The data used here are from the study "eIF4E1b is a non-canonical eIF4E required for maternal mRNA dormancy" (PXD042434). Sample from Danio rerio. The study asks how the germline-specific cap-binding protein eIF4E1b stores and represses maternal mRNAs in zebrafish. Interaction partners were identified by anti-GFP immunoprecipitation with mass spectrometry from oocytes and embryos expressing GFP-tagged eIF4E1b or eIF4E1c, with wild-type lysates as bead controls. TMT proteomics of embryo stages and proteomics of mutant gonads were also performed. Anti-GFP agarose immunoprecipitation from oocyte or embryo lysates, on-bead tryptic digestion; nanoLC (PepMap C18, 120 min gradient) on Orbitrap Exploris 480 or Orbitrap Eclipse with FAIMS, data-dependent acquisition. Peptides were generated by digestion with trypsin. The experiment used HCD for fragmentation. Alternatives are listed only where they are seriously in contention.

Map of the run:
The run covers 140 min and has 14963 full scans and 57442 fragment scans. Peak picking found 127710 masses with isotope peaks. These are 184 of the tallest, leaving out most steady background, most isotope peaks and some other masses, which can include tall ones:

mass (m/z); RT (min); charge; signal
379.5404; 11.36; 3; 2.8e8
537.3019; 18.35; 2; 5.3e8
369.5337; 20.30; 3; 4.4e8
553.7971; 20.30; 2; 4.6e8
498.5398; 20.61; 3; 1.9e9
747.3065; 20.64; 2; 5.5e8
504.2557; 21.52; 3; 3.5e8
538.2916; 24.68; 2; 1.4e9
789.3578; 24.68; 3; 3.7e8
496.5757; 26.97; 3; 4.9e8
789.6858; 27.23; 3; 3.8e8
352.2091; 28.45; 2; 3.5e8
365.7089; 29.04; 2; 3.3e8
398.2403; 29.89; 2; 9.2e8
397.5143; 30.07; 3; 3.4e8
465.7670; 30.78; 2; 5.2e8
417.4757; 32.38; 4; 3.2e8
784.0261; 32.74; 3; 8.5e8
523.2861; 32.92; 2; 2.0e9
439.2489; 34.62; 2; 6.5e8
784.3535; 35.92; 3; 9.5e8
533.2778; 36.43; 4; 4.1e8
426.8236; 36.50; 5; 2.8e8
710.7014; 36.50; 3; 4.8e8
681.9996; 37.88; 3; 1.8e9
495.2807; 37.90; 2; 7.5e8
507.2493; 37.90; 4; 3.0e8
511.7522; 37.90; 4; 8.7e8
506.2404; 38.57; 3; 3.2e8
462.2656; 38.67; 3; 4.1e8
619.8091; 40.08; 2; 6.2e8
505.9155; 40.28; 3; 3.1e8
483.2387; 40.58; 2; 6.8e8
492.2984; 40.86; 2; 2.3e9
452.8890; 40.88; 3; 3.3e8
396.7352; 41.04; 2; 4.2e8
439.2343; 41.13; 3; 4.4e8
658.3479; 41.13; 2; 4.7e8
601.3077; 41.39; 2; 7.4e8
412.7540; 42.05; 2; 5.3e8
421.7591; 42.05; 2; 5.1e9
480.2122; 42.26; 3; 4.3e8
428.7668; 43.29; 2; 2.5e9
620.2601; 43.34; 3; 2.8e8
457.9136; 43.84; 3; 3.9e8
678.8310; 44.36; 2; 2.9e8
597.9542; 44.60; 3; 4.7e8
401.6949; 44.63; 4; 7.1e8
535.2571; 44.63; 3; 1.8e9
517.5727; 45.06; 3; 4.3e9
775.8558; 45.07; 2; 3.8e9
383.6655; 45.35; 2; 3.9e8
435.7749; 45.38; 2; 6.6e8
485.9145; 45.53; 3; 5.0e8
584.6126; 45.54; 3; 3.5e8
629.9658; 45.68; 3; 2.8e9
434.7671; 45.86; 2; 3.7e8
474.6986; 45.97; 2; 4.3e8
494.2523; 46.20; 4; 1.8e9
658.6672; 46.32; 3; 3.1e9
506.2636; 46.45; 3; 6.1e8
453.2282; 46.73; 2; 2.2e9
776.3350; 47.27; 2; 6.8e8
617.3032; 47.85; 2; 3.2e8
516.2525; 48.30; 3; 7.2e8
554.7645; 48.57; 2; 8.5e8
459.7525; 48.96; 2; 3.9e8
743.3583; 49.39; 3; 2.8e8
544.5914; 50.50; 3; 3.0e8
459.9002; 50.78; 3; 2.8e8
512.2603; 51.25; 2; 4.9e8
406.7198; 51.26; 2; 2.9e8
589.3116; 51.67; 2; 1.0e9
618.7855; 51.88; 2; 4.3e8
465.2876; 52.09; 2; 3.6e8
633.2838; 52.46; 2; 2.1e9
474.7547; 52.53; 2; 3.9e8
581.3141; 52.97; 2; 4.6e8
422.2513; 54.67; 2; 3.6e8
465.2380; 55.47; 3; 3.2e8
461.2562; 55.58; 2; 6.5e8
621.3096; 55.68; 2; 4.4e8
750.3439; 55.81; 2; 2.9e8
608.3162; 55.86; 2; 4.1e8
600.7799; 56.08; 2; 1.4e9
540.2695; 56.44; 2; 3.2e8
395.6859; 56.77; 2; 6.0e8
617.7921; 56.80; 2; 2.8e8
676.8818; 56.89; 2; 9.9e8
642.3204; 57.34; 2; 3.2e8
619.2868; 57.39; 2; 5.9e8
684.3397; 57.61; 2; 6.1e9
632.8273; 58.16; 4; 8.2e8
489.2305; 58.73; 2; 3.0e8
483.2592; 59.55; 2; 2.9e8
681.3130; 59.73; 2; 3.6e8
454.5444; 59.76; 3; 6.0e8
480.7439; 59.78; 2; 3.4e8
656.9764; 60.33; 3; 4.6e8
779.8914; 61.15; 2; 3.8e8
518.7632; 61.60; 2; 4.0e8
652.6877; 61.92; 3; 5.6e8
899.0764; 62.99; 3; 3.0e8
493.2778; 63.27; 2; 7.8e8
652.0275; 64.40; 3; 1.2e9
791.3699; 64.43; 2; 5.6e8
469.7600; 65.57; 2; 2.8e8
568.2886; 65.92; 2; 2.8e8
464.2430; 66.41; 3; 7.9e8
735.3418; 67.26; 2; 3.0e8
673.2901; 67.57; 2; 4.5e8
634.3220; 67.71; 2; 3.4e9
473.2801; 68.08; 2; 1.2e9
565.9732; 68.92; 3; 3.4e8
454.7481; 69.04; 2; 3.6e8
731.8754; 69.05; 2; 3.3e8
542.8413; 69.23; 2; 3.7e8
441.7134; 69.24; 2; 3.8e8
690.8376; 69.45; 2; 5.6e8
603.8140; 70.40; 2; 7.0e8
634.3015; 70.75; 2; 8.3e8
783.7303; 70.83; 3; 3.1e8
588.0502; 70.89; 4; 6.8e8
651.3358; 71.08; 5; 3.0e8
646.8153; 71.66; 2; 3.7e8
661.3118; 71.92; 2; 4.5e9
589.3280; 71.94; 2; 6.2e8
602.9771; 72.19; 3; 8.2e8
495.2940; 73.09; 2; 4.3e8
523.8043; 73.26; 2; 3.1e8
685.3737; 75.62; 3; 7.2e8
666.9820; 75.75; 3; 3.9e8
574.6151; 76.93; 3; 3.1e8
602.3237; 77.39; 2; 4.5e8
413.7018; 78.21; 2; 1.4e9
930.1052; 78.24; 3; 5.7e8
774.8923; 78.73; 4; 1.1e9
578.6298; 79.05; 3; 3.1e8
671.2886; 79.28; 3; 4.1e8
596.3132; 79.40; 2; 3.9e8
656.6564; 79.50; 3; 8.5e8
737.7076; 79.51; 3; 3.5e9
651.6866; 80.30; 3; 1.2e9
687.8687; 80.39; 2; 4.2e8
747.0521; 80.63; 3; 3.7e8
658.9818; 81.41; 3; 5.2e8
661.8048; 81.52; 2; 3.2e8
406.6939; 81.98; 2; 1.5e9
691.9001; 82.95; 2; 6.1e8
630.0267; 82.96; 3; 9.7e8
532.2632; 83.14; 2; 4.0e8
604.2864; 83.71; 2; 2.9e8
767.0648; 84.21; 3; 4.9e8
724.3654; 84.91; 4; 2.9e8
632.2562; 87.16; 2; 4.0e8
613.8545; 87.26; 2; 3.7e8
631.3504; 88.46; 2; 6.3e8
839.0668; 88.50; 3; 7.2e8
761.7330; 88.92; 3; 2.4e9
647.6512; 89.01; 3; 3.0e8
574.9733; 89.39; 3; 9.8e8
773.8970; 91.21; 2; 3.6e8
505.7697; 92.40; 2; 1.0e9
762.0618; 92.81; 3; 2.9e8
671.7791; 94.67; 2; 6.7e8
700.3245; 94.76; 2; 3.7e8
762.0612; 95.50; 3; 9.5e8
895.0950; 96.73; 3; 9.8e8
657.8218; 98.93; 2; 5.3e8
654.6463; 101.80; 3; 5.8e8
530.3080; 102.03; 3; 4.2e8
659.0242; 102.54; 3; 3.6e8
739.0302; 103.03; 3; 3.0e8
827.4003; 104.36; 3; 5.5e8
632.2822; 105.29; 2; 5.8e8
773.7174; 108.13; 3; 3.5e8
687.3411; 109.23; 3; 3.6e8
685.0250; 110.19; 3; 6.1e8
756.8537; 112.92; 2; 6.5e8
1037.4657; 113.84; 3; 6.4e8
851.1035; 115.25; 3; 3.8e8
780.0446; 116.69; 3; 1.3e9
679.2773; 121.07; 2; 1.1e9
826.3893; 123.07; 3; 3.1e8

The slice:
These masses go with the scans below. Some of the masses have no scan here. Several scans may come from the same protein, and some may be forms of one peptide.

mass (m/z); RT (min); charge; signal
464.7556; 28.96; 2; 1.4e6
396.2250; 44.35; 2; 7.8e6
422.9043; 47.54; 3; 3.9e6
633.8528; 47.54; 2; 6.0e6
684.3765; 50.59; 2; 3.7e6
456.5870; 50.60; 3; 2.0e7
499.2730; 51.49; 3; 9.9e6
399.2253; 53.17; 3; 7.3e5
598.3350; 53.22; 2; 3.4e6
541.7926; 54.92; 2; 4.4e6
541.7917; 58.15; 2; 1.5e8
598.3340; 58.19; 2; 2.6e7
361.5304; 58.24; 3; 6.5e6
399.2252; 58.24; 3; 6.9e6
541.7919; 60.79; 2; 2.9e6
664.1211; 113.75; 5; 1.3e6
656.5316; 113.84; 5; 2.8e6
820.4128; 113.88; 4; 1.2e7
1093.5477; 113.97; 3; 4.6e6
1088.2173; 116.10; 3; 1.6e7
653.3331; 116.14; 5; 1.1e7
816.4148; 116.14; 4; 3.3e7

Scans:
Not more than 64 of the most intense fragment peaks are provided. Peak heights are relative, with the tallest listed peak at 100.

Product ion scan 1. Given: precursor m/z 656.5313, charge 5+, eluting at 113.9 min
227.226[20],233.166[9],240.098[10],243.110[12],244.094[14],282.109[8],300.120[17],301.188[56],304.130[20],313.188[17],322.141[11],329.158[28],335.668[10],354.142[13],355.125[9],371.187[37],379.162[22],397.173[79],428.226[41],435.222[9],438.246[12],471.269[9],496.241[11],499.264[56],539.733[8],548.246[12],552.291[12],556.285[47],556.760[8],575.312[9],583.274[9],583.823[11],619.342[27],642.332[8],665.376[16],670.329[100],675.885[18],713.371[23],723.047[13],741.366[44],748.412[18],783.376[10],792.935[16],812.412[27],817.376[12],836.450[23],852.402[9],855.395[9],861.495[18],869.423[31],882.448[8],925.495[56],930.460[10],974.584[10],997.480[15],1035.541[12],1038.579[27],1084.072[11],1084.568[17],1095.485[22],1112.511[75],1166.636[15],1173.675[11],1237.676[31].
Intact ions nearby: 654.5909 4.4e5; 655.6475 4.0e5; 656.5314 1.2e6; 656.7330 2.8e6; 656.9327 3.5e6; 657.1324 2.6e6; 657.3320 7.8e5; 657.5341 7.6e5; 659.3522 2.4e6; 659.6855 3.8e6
Matches: {"RGDVAGNAQQDPPSDVSSFIAQIIM[Oxidation]LNHPGK": 0.99}
Protein: Elongation factor 1-alpha (eef1a1l3, Q7ZWA1)
Marked peaks:
670.329: b7
397.173: int DPPS
1112.511: b11
499.264: b5
301.188: y3
925.495: y8
556.285: b6
741.366: b8
428.226: b4
371.187: b8^2
1237.676: y11
869.423: b9
329.158: b3
619.342: y11^2
1038.579: y9
812.412: y7
713.371: a8
836.450: y15^2
1095.485: b11-NH3
304.130: int SSF-H2O
675.885: y12^2
861.495: y8-CH4SO
748.412: y7-CH4SO
1084.568: y20^2 M+1
313.188: int IAQ
300.120: int PSD
665.376: y6
792.935: y14^2
1166.636: y10
997.480: b10
244.094: int QD
723.047: y20^3
438.246: y4
1035.541: y19^2
548.246: b11-NH3^2
243.110: int AGN
552.291: y5
1084.072: y20^2
322.141: int SSF
496.241: int PPSDV
1173.675: y11-CH4SO
583.823: y10^2
335.668: b7^2
974.584: y9-CH4SO
583.274: int PPSDVS
575.312: y10-NH3^2
471.269: a5
435.222: int SSFI
852.402: b9-NH3
556.760: b11^2
642.332: a7
282.109: int PSD-H2O

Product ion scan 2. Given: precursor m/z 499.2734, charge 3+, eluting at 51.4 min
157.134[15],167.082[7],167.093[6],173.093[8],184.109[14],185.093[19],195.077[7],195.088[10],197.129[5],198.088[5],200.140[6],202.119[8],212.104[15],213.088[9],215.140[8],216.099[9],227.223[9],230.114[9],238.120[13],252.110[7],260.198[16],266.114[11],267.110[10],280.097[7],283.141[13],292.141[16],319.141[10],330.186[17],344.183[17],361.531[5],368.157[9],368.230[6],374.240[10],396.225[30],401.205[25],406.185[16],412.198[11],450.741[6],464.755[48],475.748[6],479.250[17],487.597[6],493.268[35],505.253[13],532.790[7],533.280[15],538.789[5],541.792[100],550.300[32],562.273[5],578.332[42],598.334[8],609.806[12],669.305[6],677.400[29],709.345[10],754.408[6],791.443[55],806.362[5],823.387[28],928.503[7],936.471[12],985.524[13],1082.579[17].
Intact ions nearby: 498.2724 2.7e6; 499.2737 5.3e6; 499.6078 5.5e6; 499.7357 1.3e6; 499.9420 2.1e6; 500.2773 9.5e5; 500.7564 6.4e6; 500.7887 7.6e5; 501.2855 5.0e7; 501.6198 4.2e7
Matches: {"QTALPGHNVGFNIK": 0.99}
Protein: Elongation factor 1-alpha (eef1a1l3, Q7ZWA1)
Marked peaks:
541.792: y10^2
791.443: y7
464.755: y8^2
578.332: y5
493.268: y9^2
550.300: b6-H2O
396.225: y7^2
677.400: y6
401.205: b8-H2O^2
344.183: b7-H2O^2
479.250: b10-H2O^2
1082.579: y10
260.198: y2
292.141: int PGH
406.185: int PGHN
533.280: y10-NH3^2
212.104: b2-H2O
505.253: int PGHNV
283.141: b3-H2O
985.524: y9
609.806: b12-H2O^2
374.240: y3
319.141: int GFN
195.088: int GH
230.114: b2
213.088: b2-NH3
598.334: y11^2
202.119: a2
173.093: int TA
928.503: y8
252.110: int HN
450.741: b9-H2O^2
167.093: int GH-CO
562.273: int PGHNVG

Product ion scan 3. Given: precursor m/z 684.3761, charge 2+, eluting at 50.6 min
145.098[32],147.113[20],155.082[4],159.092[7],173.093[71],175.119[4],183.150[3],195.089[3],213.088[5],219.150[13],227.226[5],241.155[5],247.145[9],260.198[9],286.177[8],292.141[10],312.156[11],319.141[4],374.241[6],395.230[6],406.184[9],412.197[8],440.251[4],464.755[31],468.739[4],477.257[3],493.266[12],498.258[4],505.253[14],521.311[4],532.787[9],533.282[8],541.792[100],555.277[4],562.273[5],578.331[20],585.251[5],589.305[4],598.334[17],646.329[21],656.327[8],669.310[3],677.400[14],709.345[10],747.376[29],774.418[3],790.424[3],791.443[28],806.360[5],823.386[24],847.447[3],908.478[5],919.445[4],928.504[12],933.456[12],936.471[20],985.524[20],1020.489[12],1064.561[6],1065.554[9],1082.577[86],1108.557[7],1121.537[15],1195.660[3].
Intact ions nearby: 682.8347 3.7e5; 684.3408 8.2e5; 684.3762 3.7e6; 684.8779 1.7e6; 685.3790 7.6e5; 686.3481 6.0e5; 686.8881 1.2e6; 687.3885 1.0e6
Relative to scan 2, the neutral mass is about 128.06 Da lighter. Shared peaks include scan 2's y7, y8, y8^2, y9, y9^2, y10, y10^2 and y11^2.
Matches: {"TALPGHNVGFNIK": 0.99}
Protein: Elongation factor 1-alpha (eef1a1l3, Q7ZWA1)
Marked peaks:
541.792: y10^2
1082.577: y10
173.093: b2
145.098: a2
464.755: y8^2
791.443: y7
578.331: y5
985.524: y9
147.113: y1
598.334: y11^2
505.253: int PGHNV
677.400: y6
928.504: y8
493.266: y9^2
292.141: int PGH
406.184: int PGHN
1065.554: y10-NH3
260.198: y2
533.282: y10-NH3^2
286.177: b3
1108.557: b11
374.241: y3
562.273: int PGHNVG
440.251: b5
319.141: int GFN
155.082: b2-H2O
521.311: y4
195.089: int GH
1195.660: y11
790.424: b8
774.418: y7-NH3
847.447: b9

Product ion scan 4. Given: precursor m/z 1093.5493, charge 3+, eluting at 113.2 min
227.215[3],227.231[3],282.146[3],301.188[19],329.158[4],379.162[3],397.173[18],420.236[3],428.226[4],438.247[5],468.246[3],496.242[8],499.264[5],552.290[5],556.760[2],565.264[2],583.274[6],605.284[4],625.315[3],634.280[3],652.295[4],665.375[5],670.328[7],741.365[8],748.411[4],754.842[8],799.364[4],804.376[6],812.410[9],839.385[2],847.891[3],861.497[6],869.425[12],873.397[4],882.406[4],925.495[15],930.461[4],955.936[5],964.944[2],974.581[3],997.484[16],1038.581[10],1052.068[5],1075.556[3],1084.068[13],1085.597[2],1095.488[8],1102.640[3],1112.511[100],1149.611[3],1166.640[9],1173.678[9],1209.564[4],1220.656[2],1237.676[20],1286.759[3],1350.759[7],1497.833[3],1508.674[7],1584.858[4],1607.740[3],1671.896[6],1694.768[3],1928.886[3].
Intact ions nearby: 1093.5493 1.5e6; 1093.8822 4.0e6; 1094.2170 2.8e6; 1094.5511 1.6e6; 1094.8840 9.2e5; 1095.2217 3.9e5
Same neutral mass as scan 1, at another charge. The peaks in common include scan 1's y5, y6, y7, y8, y9, y10, y11 and y20^2.
Matches: {"RGDVAGNAQQDPPSDVSSFIAQIIM[Oxidation]LNHPGK": 0.99}
Protein: Elongation factor 1-alpha (eef1a1l3, Q7ZWA1)
Marked peaks:
1112.511: b11
1237.676: y11
301.188: y3
397.173: int DPPS
997.484: b10
925.495: y8
1084.068: y20^2
869.425: b9
1038.581: y9
812.410: y7
1166.640: y10
1173.678: y11-CH4SO
741.365: b8
754.842: b15^2
1095.488: b11-NH3
496.242: int PPSDV
1350.759: y12
1508.674: b15
670.328: b7
804.376: b16^2
861.497: y8-CH4SO
583.274: int PPSDVS
1671.896: y15
499.264: b5
552.290: y5
665.375: y6
1052.068: y20-CH4SO^2
955.936: b19-H2O^2
438.247: y4
882.406: b18-H2O^2
428.226: b4
1209.564: b12
329.158: b3
1584.858: y14
748.411: y7-CH4SO
605.284: b12^2
1286.759: y12-CH4SO
420.236: y4-H2O
1149.611: y10-NH3
974.581: y9-CH4SO
1102.640: y10-CH4SO
282.146: int PPS
1497.833: y13
1607.740: b16
1075.556: y20-NH3^2
847.891: b17^2
1928.886: b19
1694.768: b17
556.760: b11^2
964.944: b19^2
1220.656: y11-NH3
839.385: b17-NH3^2

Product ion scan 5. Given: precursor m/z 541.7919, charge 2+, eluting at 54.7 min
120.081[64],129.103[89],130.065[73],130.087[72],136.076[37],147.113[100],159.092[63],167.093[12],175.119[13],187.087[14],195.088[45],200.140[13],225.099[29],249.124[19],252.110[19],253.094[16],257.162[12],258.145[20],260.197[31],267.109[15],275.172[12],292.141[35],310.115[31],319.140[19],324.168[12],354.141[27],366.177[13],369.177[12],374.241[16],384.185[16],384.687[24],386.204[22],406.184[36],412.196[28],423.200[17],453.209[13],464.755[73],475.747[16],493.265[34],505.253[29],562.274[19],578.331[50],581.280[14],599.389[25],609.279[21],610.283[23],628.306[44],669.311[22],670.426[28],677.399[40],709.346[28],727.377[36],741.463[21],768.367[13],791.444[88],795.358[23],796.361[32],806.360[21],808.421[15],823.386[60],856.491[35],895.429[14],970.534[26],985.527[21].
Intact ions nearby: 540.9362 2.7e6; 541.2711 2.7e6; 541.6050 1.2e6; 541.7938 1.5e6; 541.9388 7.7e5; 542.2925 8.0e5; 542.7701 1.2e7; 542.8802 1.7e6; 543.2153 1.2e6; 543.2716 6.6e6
Against scan 3, the neutral mass is about 285.17 Da lighter. Shared peaks include that scan's y2, y3, y5, y6, y7, y8^2, y9 and y9^2. Moved by the same mass: that scan's b8 to 505.253 (b5 here), b9 to 562.274 (b6 here), b11 to 823.386 (b8 here).
Matches: {"PGHNVGFNIK": 0.99}
Protein: Elongation factor 1-alpha (eef1a1l3, Q7ZWA1)
Marked peaks:
147.113: y1
129.103: y1-H2O
791.444: y7
464.755: y8^2
130.087: y1-NH3
120.081: F immonium
823.386: b8
578.331: y5
195.088: int GH
677.399: y6
406.184: b4
292.141: b3
493.265: y9^2
260.197: y2
505.253: b5
709.346: b7
412.196: b8^2
806.360: b8-NH3
985.527: y9
252.110: int HN
562.274: b6
319.140: int GFN
374.241: y3
167.093: int GH-CO

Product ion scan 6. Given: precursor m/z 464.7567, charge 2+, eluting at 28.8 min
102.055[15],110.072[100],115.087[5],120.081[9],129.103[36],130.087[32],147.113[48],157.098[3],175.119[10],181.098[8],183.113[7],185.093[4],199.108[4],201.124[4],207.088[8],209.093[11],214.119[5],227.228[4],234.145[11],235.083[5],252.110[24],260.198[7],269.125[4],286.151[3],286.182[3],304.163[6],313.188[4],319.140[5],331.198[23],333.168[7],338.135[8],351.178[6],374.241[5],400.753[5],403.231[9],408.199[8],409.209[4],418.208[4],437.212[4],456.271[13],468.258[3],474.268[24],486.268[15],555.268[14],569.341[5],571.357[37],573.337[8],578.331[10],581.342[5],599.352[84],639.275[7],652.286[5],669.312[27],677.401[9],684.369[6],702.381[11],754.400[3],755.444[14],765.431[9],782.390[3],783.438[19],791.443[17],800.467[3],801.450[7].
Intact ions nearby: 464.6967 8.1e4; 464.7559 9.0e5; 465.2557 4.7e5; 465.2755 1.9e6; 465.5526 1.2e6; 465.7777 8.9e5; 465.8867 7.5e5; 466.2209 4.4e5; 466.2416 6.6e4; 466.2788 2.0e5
Against scan 5, this peptide measures about 154.07 Da lighter. The peaks in common include that scan's y1, y2, y3, y5, y6 and y7. Moved by the same mass: scan 5's b4 to 252.110 (b2 here), b5 to 351.178 (b3 here), b6 to 408.199 (b4 here), b7 to 555.268 (b5 here), b8 to 669.312 (b6 here).
Matches: {"HNVGFNIK": 0.99}
Protein: Elongation factor 1-alpha (eef1a1l3, Q7ZWA1)
Marked peaks:
110.072: H immonium
147.113: y1
129.103: y1-H2O
130.087: y1-NH3
669.312: b6
252.110: b2
791.443: y7
555.268: b5
578.331: y5
677.401: y6
120.081: F immonium
408.199: b4
260.198: y2
333.168: b3-H2O
351.178: b3
374.241: y3
652.286: b6-NH3
319.140: int GFN
235.083: b2-NH3
214.119: int NV
418.208: int NVGF
157.098: int VG
782.390: b7
754.400: a7

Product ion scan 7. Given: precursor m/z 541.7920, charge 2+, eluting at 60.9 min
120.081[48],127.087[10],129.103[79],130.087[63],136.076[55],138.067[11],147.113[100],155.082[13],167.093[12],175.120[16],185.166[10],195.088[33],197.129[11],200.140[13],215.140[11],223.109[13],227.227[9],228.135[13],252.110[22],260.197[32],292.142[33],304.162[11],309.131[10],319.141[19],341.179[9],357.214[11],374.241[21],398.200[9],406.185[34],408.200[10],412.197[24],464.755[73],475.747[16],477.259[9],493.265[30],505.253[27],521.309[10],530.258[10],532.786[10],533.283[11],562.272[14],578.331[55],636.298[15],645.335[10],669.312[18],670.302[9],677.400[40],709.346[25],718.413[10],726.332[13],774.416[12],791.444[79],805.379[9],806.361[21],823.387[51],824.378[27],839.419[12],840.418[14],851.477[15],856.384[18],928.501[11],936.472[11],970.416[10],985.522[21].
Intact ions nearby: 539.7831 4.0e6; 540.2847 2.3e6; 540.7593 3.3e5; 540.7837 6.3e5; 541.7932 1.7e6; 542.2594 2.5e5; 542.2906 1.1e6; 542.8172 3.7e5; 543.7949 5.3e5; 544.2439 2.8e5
The same precursor as scan 5, but 6 min later. The peaks in common include scan 5's y2, y3, y5, y6, y7, y8^2, y9 and y9^2.
Matches: {"PGHNVGFNIK": 0.99}
Protein: Elongation factor 1-alpha (eef1a1l3, Q7ZWA1)
Marked peaks:
147.113: y1
791.444: y7
129.103: y1-H2O
464.755: y8^2
130.087: y1-NH3
578.331: y5
823.387: b8
120.081: F immonium
677.400: y6
406.185: b4
292.142: b3
195.088: int GH
260.197: y2
493.265: y9^2
505.253: b5
709.346: b7
412.197: b8^2
252.110: int HN
374.241: y3
985.522: y9
806.361: b8-NH3
319.141: int GFN
562.272: b6
200.140: int NI-CO
228.135: int NI
155.082: b2
167.093: int GH-CO
774.416: y7-NH3
533.283: p-NH3^2
928.501: y8
936.472: b9
357.214: y3-NH3
408.200: int GHNV
127.087: a2
521.309: y4
309.131: int GHN
532.786: p-H2O^2
477.259: a5
805.379: b8-H2O

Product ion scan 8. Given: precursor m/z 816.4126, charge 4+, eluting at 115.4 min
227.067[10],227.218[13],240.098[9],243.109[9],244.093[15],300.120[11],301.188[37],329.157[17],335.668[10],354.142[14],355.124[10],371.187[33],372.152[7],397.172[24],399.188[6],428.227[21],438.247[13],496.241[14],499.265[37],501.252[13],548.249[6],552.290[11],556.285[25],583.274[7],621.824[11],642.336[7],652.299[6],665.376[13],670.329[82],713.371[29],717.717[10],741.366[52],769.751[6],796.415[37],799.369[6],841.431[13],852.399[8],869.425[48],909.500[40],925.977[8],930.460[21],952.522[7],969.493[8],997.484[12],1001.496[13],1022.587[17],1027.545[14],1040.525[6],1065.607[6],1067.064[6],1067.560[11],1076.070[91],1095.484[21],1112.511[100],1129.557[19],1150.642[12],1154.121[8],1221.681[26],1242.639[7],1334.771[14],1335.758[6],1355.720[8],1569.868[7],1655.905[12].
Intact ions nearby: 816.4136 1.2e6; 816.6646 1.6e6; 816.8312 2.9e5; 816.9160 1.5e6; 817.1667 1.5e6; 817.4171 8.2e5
Against scan 1, the neutral mass is about 16.00 Da lighter. Recurring here: that scan's b8^2, b9, b10, b11, y3, y4, y5 and y6. Shifted by that mass: scan 1's y7 to 796.415, y8 to 909.500, y9 to 1022.587, y10 to 1150.642, y11 to 1221.681.
Matches: {"RGDVAGNAQQDPPSDVSSFIAQIIMLNHPGK": 0.99}
Protein: Elongation factor 1-alpha (eef1a1l3, Q7ZWA1)
Marked peaks:
1112.511: b11
1076.070: y20^2
670.329: b7
741.366: b8
869.425: b9
909.500: y8
796.415: y7
301.188: y3
499.265: b5
371.187: b8^2
713.371: a8
1221.681: y11
556.285: b6
397.172: int DPPS
1095.484: b11-NH3
428.227: b4
1022.587: y9
329.157: b3
244.093: int QD
496.241: int PPSDV
1027.545: y19^2
1334.771: y12
665.376: y6
841.431: y23^3
438.247: y4
1150.642: y10
997.484: b10
1655.905: y15
552.290: y5
1067.560: y20-NH3^2
300.120: int PSD
335.668: b7^2
717.717: y20^3
243.109: int AGN
852.399: b9-NH3
969.493: a10
642.336: a7
583.274: int PPSDVS
372.152: int QQD
548.249: b11-NH3^2
1067.064: y20-H2O^2
399.188: int PSDV

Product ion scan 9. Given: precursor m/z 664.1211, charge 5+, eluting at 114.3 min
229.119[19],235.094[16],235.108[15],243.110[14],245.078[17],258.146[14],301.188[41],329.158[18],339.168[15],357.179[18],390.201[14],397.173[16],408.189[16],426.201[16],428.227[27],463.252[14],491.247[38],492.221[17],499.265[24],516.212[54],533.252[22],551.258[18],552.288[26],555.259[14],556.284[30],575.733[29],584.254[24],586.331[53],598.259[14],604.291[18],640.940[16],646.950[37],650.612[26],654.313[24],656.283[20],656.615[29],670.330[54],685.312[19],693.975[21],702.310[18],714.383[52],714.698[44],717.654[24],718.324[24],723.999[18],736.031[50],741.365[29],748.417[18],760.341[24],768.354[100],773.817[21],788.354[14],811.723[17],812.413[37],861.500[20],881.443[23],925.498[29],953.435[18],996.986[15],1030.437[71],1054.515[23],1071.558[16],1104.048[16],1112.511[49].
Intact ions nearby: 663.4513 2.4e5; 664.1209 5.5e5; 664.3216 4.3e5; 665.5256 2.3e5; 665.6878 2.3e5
Matches: {"RGDVAGNAQQDPPSDVSSFIAQIIM[Oxidation]LNHPGK, carrying a calcium ion in place of two protons (+37.947 Da) at an undetermined site": 0.40}
Protein: Elongation factor 1-alpha (eef1a1l3, Q7ZWA1), if the peptide is right
Marked peaks:
670.330: b7
1112.511: b11
301.188: y3
812.413: y7
556.284: b6
925.498: y8
741.365: b8
428.227: b4
552.288: y5
499.265: b5
1054.515: y19^2
773.817: b15^2
861.500: y8-CH4SO
329.158: b3
748.417: y7-CH4SO
397.173: int DPPS
996.986: y18-H2O^2
463.252: y8^2
243.110: int AGN

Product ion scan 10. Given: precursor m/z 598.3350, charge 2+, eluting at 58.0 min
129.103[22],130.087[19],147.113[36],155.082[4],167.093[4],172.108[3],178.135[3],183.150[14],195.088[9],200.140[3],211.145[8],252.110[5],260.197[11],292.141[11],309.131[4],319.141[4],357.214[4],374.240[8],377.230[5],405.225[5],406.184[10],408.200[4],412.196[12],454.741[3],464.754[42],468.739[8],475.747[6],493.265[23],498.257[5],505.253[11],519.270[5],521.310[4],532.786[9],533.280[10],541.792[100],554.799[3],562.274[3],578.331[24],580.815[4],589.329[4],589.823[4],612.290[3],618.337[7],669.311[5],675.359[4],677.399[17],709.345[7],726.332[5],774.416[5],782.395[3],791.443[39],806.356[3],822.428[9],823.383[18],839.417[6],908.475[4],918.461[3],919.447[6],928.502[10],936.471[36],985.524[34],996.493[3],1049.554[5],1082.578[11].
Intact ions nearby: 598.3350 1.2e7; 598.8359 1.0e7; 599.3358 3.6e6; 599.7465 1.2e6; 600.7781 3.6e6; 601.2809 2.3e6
Compared with scan 7, this peptide measures about 113.09 Da heavier. The peaks in common include that scan's y4, y5, y6, y7, y8, y8^2, y9 and y9^2. Moved by the same mass: that scan's b3 to 405.225 (b4 here), b4 to 519.270 (b5 here), b5 to 618.337 (b6 here), b6 to 675.359 (b7 here), b7 to 822.428 (b8 here).
Matches: {"LPGHNVGFNIK": 0.99}
Protein: Elongation factor 1-alpha (eef1a1l3, Q7ZWA1)
Marked peaks:
541.792: y10^2
464.754: y8^2
791.443: y7
147.113: y1
936.471: b9
985.524: y9
578.331: y5
493.265: y9^2
129.103: y1-H2O
130.087: y1-NH3
677.399: y6
183.150: a2
260.197: y2
292.141: int PGH
505.253: int PGHNV
1082.578: y10
533.280: y10-NH3^2
406.184: int PGHN
928.502: y8
822.428: b8
195.088: int GH
374.240: y3
211.145: b2
468.739: b9^2
618.337: b6
919.447: b9-NH3
377.230: a4
1049.554: b10
405.225: b4
252.110: int HN
519.270: b5
774.416: y7-NH3
521.310: y4
319.141: int GFN
908.475: a9
675.359: b7
357.214: y3-NH3
589.329: p-H2O^2
589.823: p-NH3^2
309.131: int GHN
167.093: int GH-CO
408.200: int GHNV
155.082: int PG
562.274: int PGHNVG
918.461: b9-H2O

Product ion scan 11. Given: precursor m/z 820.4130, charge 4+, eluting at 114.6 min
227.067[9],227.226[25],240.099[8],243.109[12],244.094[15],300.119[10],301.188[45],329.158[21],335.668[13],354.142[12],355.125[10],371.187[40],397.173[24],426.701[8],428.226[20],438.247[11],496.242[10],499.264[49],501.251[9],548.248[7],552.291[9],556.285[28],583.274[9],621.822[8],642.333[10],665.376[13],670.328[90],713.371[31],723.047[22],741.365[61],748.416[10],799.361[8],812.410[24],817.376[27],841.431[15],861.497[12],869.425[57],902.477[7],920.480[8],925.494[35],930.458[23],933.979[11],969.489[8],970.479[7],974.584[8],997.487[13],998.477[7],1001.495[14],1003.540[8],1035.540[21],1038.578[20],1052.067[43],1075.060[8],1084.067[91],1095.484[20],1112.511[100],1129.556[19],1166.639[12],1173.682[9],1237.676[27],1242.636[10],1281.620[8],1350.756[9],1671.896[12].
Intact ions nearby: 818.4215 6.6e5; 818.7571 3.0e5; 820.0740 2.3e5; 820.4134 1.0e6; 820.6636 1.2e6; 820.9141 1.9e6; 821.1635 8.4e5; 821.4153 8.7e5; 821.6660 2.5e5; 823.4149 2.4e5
The same neutral mass as scan 1, in a different charge state. Shared peaks include that scan's y7, y8, y9, y10, y11, y19^2, y20^2 and y20^3.
Matches: {"RGDVAGNAQQDPPSDVSSFIAQIIM[Oxidation]LNHPGK": 0.99}
Protein: Elongation factor 1-alpha (eef1a1l3, Q7ZWA1)
Marked peaks:
1112.511: b11
1084.067: y20^2
670.328: b7
741.365: b8
869.425: b9
499.264: b5
301.188: y3
1052.067: y20-CH4SO^2
371.187: b8^2
925.494: y8
713.371: a8
556.285: b6
1237.676: y11
812.410: y7
397.173: int DPPS
723.047: y20^3
329.158: b3
1035.540: y19^2
428.226: b4
1038.578: y9
1095.484: b11-NH3
841.431: a9
244.094: int QD
997.487: b10
665.376: y6
335.668: b7^2
861.497: y8-CH4SO
1166.639: y10
243.109: int AGN
1671.896: y15
438.247: y4
300.119: int PSD
748.416: y7-CH4SO
496.242: int PPSDV
642.333: a7
1350.756: y12
583.274: int PPSDVS
1173.682: y11-CH4SO
552.291: y5
969.489: a10
426.701: b9-NH3^2
1075.060: y20-H2O^2
1003.540: y19-CH4SO^2
974.584: y9-CH4SO
548.248: b11-NH3^2

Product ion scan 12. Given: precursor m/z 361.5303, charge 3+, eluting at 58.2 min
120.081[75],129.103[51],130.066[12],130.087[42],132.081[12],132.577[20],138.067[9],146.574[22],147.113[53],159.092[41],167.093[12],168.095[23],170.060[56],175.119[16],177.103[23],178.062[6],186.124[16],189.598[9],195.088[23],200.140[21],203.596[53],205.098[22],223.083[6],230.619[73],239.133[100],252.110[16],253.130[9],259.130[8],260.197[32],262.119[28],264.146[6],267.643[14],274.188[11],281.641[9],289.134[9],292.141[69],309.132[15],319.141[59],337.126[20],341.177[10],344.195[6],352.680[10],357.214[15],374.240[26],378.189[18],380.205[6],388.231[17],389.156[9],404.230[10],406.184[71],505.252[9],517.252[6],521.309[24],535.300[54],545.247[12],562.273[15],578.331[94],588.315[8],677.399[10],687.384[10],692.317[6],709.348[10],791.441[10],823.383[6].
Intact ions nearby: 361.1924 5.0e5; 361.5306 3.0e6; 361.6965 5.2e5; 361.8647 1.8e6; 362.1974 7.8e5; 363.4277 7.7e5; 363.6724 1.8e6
The same neutral mass as scan 5, in a different charge state, but 3 min later. The peaks in common include that scan's b7, b8, y1, y2, y3, y5, y6 and y7.
Matches: {"PGHNVGFNIK": 0.99}
Protein: Elongation factor 1-alpha (eef1a1l3, Q7ZWA1)
Marked peaks:
578.331: y5
120.081: F immonium
406.184: b4
292.141: b3
319.141: int GFN
147.113: y1
203.596: b4^2
129.103: y1-H2O
130.087: y1-NH3
260.197: y2
262.119: int FN
374.240: y3
521.309: y4
177.103: int GF-CO
195.088: int GH
205.098: int GF
146.574: b3^2
378.189: a4
252.110: int HN
562.273: b6
309.132: int GHN
357.214: y3-NH3
545.247: b6-NH3
167.093: int GH-CO
677.399: y6
791.441: y7
709.348: b7
281.641: b6^2
505.252: b5
389.156: b4-NH3
253.130: b5^2
264.146: a3
823.383: b8
692.317: b7-NH3

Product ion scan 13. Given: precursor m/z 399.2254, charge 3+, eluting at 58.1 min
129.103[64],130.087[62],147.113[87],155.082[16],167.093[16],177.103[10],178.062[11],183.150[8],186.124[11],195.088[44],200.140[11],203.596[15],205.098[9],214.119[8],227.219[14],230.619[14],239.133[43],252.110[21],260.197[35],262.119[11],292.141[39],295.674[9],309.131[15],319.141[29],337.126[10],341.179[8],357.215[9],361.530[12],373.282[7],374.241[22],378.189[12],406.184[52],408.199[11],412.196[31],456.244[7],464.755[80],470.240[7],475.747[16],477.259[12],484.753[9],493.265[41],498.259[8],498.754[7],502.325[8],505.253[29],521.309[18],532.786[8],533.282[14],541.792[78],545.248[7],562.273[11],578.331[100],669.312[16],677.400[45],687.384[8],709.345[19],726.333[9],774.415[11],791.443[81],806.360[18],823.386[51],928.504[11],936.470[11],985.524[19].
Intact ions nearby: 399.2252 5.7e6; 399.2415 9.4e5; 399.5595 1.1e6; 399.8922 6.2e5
The same neutral mass as scan 10, at another charge and at about the same time. Recurring here: that scan's y5, y6, y7, y8, y8^2, y9, y9^2 and y10^2.
Matches: {"LPGHNVGFNIK": 0.99}
Protein: Elongation factor 1-alpha (eef1a1l3, Q7ZWA1)
Marked peaks:
578.331: y5
147.113: y1
791.443: y7
464.755: y8^2
541.792: y10^2
129.103: y1-H2O
130.087: y1-NH3
406.184: int PGHN
677.400: y6
195.088: int GH
493.265: y9^2
292.141: int PGH
260.197: y2
505.253: int PGHNV
319.141: int GFN
374.241: y3
252.110: int HN
985.524: y9
521.309: y4
155.082: int PG
167.093: int GH-CO
309.131: int GHN
533.282: y10-NH3^2
361.530: y10^3
928.504: y8
774.415: y7-NH3
562.273: int PGHNVG
262.119: int FN
936.470: b9
186.124: int NV-CO
408.199: int GHNV
177.103: int GF-CO
205.098: int GF
357.215: y3-NH3
484.753: y9-NH3^2
183.150: a2
214.119: int NV
456.244: y8-NH3^2

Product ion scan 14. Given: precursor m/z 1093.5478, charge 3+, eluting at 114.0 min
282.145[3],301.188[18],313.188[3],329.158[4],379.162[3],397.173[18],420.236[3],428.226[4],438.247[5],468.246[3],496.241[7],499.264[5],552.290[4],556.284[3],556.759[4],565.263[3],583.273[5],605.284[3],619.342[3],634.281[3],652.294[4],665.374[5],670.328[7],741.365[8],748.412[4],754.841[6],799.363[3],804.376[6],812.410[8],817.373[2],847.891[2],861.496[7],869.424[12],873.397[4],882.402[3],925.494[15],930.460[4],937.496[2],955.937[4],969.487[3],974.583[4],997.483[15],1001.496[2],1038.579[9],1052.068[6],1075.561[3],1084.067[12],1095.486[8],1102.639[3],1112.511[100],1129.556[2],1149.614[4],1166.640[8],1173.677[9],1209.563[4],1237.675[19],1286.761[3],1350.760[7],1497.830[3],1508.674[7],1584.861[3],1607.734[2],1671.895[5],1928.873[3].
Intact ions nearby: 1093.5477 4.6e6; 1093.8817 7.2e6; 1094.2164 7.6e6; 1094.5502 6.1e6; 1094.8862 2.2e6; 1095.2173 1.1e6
Same neutral mass as scan 11, in a different charge state. The peaks in common include that scan's y7, y8, y9, y10, y11, y12, y15 and y20^2.
Matches: {"RGDVAGNAQQDPPSDVSSFIAQIIM[Oxidation]LNHPGK": 0.99}
Protein: Elongation factor 1-alpha (eef1a1l3, Q7ZWA1)
Marked peaks:
1112.511: b11
1237.675: y11
397.173: int DPPS
301.188: y3
997.483: b10
925.494: y8
1084.067: y20^2
869.424: b9
1173.677: y11-CH4SO
1038.579: y9
1166.640: y10
812.410: y7
741.365: b8
1095.486: b11-NH3
496.241: int PPSDV
1350.760: y12
861.496: y8-CH4SO
670.328: b7
1508.674: b15
804.376: b16^2
1052.068: y20-CH4SO^2
754.841: b15^2
1671.895: y15
499.264: b5
583.273: int PPSDVS
438.247: y4
665.374: y6
955.937: b19-H2O^2
552.290: y5
1209.563: b12
748.412: y7-CH4SO
974.583: y9-CH4SO
428.226: b4
1149.614: y10-NH3
329.158: b3
556.759: b11^2
882.402: b18-H2O^2
1102.639: y10-CH4SO
1286.761: y12-CH4SO
1584.861: y14
605.284: b12^2
1928.873: b19
1497.830: y13
1075.561: y20-NH3^2
969.487: a10
556.284: b6
282.145: int PPS
420.236: y4-H2O
619.342: y11^2
313.188: int IAQ
1607.734: b16
847.891: b17^2

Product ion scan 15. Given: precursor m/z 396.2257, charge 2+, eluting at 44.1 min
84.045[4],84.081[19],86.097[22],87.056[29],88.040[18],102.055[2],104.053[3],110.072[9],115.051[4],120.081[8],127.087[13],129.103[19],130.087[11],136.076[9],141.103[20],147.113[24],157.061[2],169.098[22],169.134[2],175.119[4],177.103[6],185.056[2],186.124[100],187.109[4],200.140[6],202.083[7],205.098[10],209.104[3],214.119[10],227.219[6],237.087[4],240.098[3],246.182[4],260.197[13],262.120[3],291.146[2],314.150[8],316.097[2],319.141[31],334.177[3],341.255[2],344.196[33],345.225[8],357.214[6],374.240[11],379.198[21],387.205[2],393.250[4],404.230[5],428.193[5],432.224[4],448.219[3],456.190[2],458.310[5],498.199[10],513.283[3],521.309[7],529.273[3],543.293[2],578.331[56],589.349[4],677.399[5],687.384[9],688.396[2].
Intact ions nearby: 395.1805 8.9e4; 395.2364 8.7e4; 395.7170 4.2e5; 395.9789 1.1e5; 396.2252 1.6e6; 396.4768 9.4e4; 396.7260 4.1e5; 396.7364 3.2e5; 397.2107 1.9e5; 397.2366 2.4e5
Relative to scan 6, the neutral mass is about 137.06 Da lighter. Shared peaks include that scan's y1, y2, y3, y5 and y6. Shifted by that mass: that scan's b3 to 214.119 (b2 here).
Matches: {"NVGFNIK": 0.99}
Protein: Elongation factor 1-alpha (eef1a1l3, Q7ZWA1)
Marked peaks:
186.124: a2
578.331: y5
319.141: int GFN
87.056: a1
147.113: y1
86.097: L/I immonium
129.103: y1-H2O
84.081: K-NH3 immonium
260.197: y2
374.240: y3
130.087: y1-NH3
214.119: b2
205.098: int GF
120.081: F immonium
521.309: y4
177.103: int GF-CO
357.214: y3-NH3
677.399: y6
432.224: int GFNI
262.120: int FN

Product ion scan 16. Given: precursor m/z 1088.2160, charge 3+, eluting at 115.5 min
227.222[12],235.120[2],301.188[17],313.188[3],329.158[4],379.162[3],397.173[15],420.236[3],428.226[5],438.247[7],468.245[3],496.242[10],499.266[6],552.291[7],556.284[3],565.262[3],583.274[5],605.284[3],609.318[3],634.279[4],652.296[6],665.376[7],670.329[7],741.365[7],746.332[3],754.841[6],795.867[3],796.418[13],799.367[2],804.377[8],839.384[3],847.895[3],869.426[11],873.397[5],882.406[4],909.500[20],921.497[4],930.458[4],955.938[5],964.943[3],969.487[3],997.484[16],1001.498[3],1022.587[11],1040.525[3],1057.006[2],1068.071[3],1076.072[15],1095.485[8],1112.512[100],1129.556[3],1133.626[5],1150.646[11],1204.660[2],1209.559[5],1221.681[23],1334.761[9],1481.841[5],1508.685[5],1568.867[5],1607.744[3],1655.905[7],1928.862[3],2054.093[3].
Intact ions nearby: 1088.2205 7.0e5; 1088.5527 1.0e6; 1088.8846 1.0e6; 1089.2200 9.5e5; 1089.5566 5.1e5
Same neutral mass as scan 8, in a different charge state and at about the same time. The peaks in common include that scan's y7, y8, y9, y10, y11, y12, y15 and y20^2.
Matches: {"RGDVAGNAQQDPPSDVSSFIAQIIMLNHPGK": 0.99}
Protein: Elongation factor 1-alpha (eef1a1l3, Q7ZWA1)
Marked peaks:
1112.512: b11
1221.681: y11
909.500: y8
301.188: y3
997.484: b10
397.173: int DPPS
1076.072: y20^2
796.418: y7
869.426: b9
1022.587: y9
1150.646: y10
496.242: int PPSDV
1334.761: y12
1095.485: b11-NH3
804.377: b16^2
741.365: b8
438.247: y4
1655.905: y15
552.291: y5
665.376: y6
670.329: b7
754.841: b15^2
499.266: b5
1508.685: b15
1209.559: b12
955.938: b19-H2O^2
583.274: int PPSDVS
428.226: b4
1133.626: y10-NH3
1481.841: y13
1568.867: y14
882.406: b18-H2O^2
329.158: b3
847.895: b17^2
605.284: b12^2
556.284: b6
420.236: y4-H2O
1607.744: b16
964.943: b19^2
313.188: int IAQ
746.332: b15-NH3^2
2054.093: y19
969.487: a10
795.867: b16-NH3^2
839.384: b17-NH3^2
235.120: int HP
1204.660: y11-NH3
1057.006: b21^2

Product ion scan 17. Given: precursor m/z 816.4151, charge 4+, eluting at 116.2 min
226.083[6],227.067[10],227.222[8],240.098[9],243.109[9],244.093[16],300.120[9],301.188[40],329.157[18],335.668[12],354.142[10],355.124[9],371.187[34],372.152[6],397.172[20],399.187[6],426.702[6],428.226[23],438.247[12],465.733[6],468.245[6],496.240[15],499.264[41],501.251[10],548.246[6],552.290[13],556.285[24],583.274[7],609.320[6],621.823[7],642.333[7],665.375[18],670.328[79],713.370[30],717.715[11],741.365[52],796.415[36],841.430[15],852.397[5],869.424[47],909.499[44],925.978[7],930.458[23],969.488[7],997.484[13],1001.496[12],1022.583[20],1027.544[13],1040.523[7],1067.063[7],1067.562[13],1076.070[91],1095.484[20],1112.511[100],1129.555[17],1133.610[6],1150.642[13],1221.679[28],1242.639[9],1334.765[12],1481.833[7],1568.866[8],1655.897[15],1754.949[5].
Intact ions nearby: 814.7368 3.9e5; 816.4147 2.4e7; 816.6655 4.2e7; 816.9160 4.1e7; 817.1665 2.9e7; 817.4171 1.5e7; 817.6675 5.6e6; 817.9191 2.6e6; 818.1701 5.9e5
The same neutral mass as scan 16, at another charge. The peaks in common include that scan's y9, y10, y11, y12, y13, y14, y15 and y20^2.
Matches: {"RGDVAGNAQQDPPSDVSSFIAQIIMLNHPGK": 0.99}
Protein: Elongation factor 1-alpha (eef1a1l3, Q7ZWA1)
Marked peaks:
1112.511: b11
1076.070: y20^2
670.328: b7
741.365: b8
869.424: b9
909.499: y8
499.264: b5
301.188: y3
796.415: y7
371.187: b8^2
713.370: a8
1221.679: y11
556.285: b6
428.226: b4
1095.484: b11-NH3
397.172: int DPPS
1022.583: y9
665.375: y6
329.157: b3
244.093: int QD
496.240: int PPSDV
841.430: y23^3
1655.897: y15
552.290: y5
1027.544: y19^2
1150.642: y10
1067.562: y20-NH3^2
997.484: b10
438.247: y4
1334.765: y12
335.668: b7^2
717.715: y20^3
300.120: int PSD
243.109: int AGN
1568.866: y14
642.333: a7
583.274: int PPSDVS
969.488: a10
1067.063: y20-H2O^2
1481.833: y13
1133.610: y10-NH3
426.702: b9-NH3^2
548.246: b11-NH3^2
372.152: int QQD
399.187: int PSDV
852.397: b9-NH3

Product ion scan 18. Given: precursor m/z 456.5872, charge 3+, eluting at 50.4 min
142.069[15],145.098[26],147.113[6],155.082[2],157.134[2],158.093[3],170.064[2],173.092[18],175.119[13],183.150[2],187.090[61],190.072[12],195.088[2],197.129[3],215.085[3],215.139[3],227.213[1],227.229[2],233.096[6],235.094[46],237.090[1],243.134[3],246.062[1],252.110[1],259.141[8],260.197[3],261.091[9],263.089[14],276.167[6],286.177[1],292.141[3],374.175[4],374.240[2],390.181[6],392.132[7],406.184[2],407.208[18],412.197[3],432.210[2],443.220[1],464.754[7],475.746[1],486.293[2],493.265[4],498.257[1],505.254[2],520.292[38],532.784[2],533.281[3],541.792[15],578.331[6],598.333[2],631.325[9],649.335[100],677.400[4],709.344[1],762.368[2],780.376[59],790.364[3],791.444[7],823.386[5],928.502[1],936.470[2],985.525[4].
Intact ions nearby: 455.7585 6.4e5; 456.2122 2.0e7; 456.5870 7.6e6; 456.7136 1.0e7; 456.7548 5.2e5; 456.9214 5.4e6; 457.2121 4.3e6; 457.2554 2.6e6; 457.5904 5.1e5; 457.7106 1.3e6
Same neutral mass as scan 3, in a different charge state and at about the same time. The peaks in common include that scan's y6, y7, y8, y8^2, y9, y9^2, y10^2 and y11^2.
Matches: {"TALPGHNVGFNIK": 0.99}
Protein: Elongation factor 1-alpha (eef1a1l3, Q7ZWA1)
Marked peaks:
145.098: a2
173.092: b2
541.792: y10^2
464.754: y8^2
791.444: y7
578.331: y5
147.113: y1
677.400: y6
493.265: y9^2
985.525: y9
260.197: y2
533.281: y10-NH3^2
155.082: b2-H2O
374.240: y3
598.333: y11^2
928.502: y8
286.177: b3

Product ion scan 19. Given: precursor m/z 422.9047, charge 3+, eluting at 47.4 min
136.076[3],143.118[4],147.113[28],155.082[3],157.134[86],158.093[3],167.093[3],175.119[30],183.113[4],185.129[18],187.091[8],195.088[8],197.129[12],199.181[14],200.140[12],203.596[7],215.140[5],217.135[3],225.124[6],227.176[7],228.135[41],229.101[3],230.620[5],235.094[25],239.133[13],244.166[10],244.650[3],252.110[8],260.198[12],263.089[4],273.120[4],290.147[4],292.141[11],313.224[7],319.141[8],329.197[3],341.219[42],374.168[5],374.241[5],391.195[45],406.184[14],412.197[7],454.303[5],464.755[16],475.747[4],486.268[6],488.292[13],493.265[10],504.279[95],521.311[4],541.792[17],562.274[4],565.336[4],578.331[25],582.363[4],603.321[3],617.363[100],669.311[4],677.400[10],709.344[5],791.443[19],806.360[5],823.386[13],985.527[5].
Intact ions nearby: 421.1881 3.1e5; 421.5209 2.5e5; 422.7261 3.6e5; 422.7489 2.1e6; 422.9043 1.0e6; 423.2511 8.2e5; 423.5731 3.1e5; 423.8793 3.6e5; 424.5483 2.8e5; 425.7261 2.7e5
Relative to scan 10, this peptide measures about 71.04 Da heavier. Shared peaks include scan 10's y4, y5, y6, y7, y8^2, y9, y9^2 and y10^2.
Matches: {"ALPGHNVGFNIK": 0.99}
Protein: Elongation factor 1-alpha (eef1a1l3, Q7ZWA1)
Marked peaks:
504.279: y4-NH3
157.134: a2
147.113: y1
578.331: y5
791.443: y7
185.129: b2
541.792: y10^2
464.755: y8^2
406.184: int PGHN
260.198: y2
292.141: int PGH
677.400: y6
493.265: y9^2
319.141: int GFN
985.527: y9
374.241: y3
562.274: int PGHNVG
521.311: y4

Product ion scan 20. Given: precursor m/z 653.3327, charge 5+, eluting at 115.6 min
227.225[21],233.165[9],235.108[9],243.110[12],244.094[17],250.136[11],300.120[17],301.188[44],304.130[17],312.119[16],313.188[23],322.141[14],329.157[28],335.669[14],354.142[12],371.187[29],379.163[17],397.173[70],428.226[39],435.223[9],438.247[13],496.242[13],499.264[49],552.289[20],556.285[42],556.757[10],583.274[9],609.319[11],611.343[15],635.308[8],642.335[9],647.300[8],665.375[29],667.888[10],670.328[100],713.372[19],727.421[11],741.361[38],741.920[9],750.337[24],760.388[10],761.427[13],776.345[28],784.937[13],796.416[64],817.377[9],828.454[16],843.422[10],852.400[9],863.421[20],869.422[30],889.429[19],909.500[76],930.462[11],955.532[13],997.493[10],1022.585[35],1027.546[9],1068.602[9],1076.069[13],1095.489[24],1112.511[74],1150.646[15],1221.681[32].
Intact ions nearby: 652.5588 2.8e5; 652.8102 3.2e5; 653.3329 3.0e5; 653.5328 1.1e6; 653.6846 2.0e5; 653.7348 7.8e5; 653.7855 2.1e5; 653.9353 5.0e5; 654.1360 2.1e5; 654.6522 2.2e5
Same neutral mass as scan 16, at another charge and at about the same time. Shared peaks include scan 16's y5, y6, y7, y8, y9, y10, y11 and y20^2.
Matches: {"RGDVAGNAQQDPPSDVSSFIAQIIMLNHPGK": 0.99}
Protein: Elongation factor 1-alpha (eef1a1l3, Q7ZWA1)
Marked peaks:
670.328: b7
909.500: y8
1112.511: b11
397.173: int DPPS
796.416: y7
499.264: b5
301.188: y3
556.285: b6
428.226: b4
741.361: b8
1022.585: y9
1221.681: y11
869.422: b9
665.375: y6
371.187: b8^2
329.157: b3
1095.489: b11-NH3
313.188: int IAQ
552.289: y5
713.372: a8
244.094: int QD
300.120: int PSD
304.130: int SSF-H2O
828.454: y15^2
611.343: y11^2
1150.646: y10
322.141: int SSF
335.669: b7^2
1076.069: y20^2
496.242: int PPSDV
438.247: y4
784.937: y14^2
243.110: int AGN
250.136: b5^2
997.493: b10
667.888: y12^2
556.757: b11^2
852.400: b9-NH3
1027.546: y19^2
435.223: int SSFI
235.108: int SF
642.335: a7
583.274: int PPSDVS

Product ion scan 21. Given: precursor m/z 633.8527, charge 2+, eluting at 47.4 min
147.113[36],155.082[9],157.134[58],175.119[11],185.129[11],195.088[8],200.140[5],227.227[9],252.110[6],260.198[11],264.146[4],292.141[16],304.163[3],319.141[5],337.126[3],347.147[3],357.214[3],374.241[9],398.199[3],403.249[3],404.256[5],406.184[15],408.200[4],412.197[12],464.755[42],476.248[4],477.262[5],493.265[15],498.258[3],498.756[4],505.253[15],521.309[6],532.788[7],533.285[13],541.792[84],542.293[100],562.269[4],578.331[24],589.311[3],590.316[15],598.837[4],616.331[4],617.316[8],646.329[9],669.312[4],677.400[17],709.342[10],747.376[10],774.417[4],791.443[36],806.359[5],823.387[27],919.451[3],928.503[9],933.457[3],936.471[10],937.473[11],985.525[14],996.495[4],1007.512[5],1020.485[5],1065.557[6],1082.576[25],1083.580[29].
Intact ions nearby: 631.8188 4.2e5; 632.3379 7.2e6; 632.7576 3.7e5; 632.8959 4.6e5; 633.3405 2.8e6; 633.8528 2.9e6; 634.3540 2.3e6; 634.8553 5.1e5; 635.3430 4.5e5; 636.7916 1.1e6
The same neutral mass as scan 19, at another charge and at about the same time. The peaks in common include that scan's y4, y5, y6, y7, y8^2, y9, y9^2 and y10^2.
Matches: {"ALPGHNVGFNIK": 0.99}
Protein: Elongation factor 1-alpha (eef1a1l3, Q7ZWA1)
Marked peaks:
542.293: y10^2 M+1
541.792: y10^2
157.134: a2
464.755: y8^2
147.113: y1
791.443: y7
1083.580: y10 M+1
1082.576: y10
578.331: y5
677.400: y6
292.141: int PGH
493.265: y9^2
406.184: int PGHN
505.253: int PGHNV
985.525: y9
260.198: y2
185.129: b2
928.503: y8
155.082: int PG
374.241: y3
195.088: int GH
1065.557: y10-NH3
252.110: int HN
521.309: y4
319.141: int GFN
1007.512: b10
774.417: y7-NH3
408.200: int GHNV
357.214: y3-NH3

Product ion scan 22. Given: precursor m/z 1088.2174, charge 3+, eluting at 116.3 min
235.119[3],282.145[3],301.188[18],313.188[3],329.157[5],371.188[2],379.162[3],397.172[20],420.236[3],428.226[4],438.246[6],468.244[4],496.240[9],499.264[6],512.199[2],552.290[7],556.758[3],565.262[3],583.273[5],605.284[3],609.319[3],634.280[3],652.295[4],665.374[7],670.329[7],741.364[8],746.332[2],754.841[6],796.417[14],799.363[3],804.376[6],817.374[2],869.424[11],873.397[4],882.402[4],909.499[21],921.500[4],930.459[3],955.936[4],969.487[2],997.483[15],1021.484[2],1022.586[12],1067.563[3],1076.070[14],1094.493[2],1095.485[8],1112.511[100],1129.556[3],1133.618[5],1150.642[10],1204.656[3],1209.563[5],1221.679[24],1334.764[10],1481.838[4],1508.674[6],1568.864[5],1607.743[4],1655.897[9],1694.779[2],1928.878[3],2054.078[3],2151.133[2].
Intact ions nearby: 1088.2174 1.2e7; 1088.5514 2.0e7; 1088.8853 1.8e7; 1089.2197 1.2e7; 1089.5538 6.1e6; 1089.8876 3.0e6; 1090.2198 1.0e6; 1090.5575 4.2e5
The same neutral mass as scan 17, at another charge and at about the same time. Shared peaks include that scan's y9, y10, y11, y12, y13, y14, y15 and y20^2.
Matches: {"RGDVAGNAQQDPPSDVSSFIAQIIMLNHPGK": 0.99}
Protein: Elongation factor 1-alpha (eef1a1l3, Q7ZWA1)
Marked peaks:
1112.511: b11
1221.679: y11
909.499: y8
397.172: int DPPS
301.188: y3
997.483: b10
1076.070: y20^2
796.417: y7
1022.586: y9
869.424: b9
1150.642: y10
1334.764: y12
496.240: int PPSDV
1655.897: y15
741.364: b8
1095.485: b11-NH3
670.329: b7
665.374: y6
552.290: y5
438.246: y4
1508.674: b15
754.841: b15^2
499.264: b5
804.376: b16^2
583.273: int PPSDVS
1568.864: y14
1209.563: b12
329.157: b3
1133.618: y10-NH3
955.936: b19-H2O^2
1607.743: b16
1481.838: y13
428.226: b4
882.402: b18-H2O^2
313.188: int IAQ
1067.563: y20-NH3^2
420.236: y4-H2O
2054.078: y19
1928.878: b19
282.145: int PPS
605.284: b12^2
235.119: int HP
1204.656: y11-NH3
556.758: b11^2
371.188: b8^2
1094.493: b11-H2O
969.487: a10
1694.779: b17
2151.133: y20
1021.484: b20^2
746.332: b15-NH3^2

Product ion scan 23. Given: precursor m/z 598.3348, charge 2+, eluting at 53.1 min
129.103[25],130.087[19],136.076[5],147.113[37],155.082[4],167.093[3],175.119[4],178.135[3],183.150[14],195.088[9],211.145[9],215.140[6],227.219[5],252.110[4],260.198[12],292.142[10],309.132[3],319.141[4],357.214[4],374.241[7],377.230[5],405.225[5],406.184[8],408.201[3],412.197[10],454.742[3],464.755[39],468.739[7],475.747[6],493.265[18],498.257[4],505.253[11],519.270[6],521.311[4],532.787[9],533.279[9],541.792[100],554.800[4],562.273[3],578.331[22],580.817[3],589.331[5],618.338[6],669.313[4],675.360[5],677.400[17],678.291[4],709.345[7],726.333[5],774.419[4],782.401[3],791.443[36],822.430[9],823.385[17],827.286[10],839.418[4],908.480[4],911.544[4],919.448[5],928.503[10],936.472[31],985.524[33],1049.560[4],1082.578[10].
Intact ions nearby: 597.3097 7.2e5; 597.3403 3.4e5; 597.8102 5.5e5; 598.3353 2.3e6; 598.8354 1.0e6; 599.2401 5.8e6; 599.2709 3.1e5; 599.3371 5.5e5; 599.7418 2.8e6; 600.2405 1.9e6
The same precursor as scan 10, but 5 min earlier. Shared peaks include that scan's y6, y7, y8, y8^2, y9, y9^2, y10 and y10^2.
Matches: {"LPGHNVGFNIK": 0.99}
Protein: Elongation factor 1-alpha (eef1a1l3, Q7ZWA1)
Marked peaks:
541.792: y10^2
464.755: y8^2
147.113: y1
791.443: y7
985.524: y9
936.472: b9
129.103: y1-H2O
578.331: y5
130.087: y1-NH3
493.265: y9^2
677.400: y6
183.150: a2
260.198: y2
505.253: int PGHNV
928.503: y8
292.142: int PGH
1082.578: y10
211.145: b2
533.279: y10-NH3^2
822.430: b8
195.088: int GH
406.184: int PGHN
374.241: y3
468.739: b9^2
618.338: b6
519.270: b5
377.230: a4
675.360: b7
919.448: b9-NH3
589.331: p-H2O^2
405.225: b4
1049.560: b10
252.110: int HN
319.141: int GFN
774.419: y7-NH3
521.311: y4
155.082: int PG
357.214: y3-NH3
908.480: a9
309.132: int GHN
562.273: int PGHNVG
408.201: int GHNV
167.093: int GH-CO

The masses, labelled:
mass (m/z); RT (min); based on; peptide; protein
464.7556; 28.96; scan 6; HNVGFNIK; eef1a1l3
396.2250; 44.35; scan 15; NVGFNIK; eef1a1l3
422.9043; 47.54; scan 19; ALPGHNVGFNIK; eef1a1l3
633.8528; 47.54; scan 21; ALPGHNVGFNIK; eef1a1l3
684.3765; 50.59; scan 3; TALPGHNVGFNIK; eef1a1l3
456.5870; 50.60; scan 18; TALPGHNVGFNIK; eef1a1l3
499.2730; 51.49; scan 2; QTALPGHNVGFNIK; eef1a1l3
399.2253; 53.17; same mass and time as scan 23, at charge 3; LPGHNVGFNIK; eef1a1l3
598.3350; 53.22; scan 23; LPGHNVGFNIK; eef1a1l3
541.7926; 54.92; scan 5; PGHNVGFNIK; eef1a1l3
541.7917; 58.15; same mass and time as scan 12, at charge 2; PGHNVGFNIK; eef1a1l3
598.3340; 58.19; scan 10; LPGHNVGFNIK; eef1a1l3
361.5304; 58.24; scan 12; PGHNVGFNIK; eef1a1l3
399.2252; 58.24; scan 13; LPGHNVGFNIK; eef1a1l3
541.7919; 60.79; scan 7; PGHNVGFNIK; eef1a1l3
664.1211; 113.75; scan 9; RGDVAGNAQQDPPSDVSSFIAQIIM[Oxidation]LNHPGK + a calcium ion in place of two protons (+37.947 Da) (site open) (only a guess); eef1a1l3, if the peptide is right
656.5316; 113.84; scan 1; RGDVAGNAQQDPPSDVSSFIAQIIM[Oxidation]LNHPGK; eef1a1l3
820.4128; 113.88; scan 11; RGDVAGNAQQDPPSDVSSFIAQIIM[Oxidation]LNHPGK; eef1a1l3
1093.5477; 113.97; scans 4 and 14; RGDVAGNAQQDPPSDVSSFIAQIIM[Oxidation]LNHPGK; eef1a1l3
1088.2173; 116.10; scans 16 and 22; RGDVAGNAQQDPPSDVSSFIAQIIMLNHPGK; eef1a1l3
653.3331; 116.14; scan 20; RGDVAGNAQQDPPSDVSSFIAQIIMLNHPGK; eef1a1l3
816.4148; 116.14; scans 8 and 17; RGDVAGNAQQDPPSDVSSFIAQIIMLNHPGK; eef1a1l3

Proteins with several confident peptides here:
- Scans 1, 2, 3, 4, 5, 6, 7, 8, 10, 11, 12, 13, 14, 15, 16, 17, 18, 19, 20, 21, 22 and 23: 8 peptides of Elongation factor 1-alpha (eef1a1l3, Q7ZWA1). These scans cover residues 325-338 and 347-377 of its 483 residues. Scan 9 may belong here too.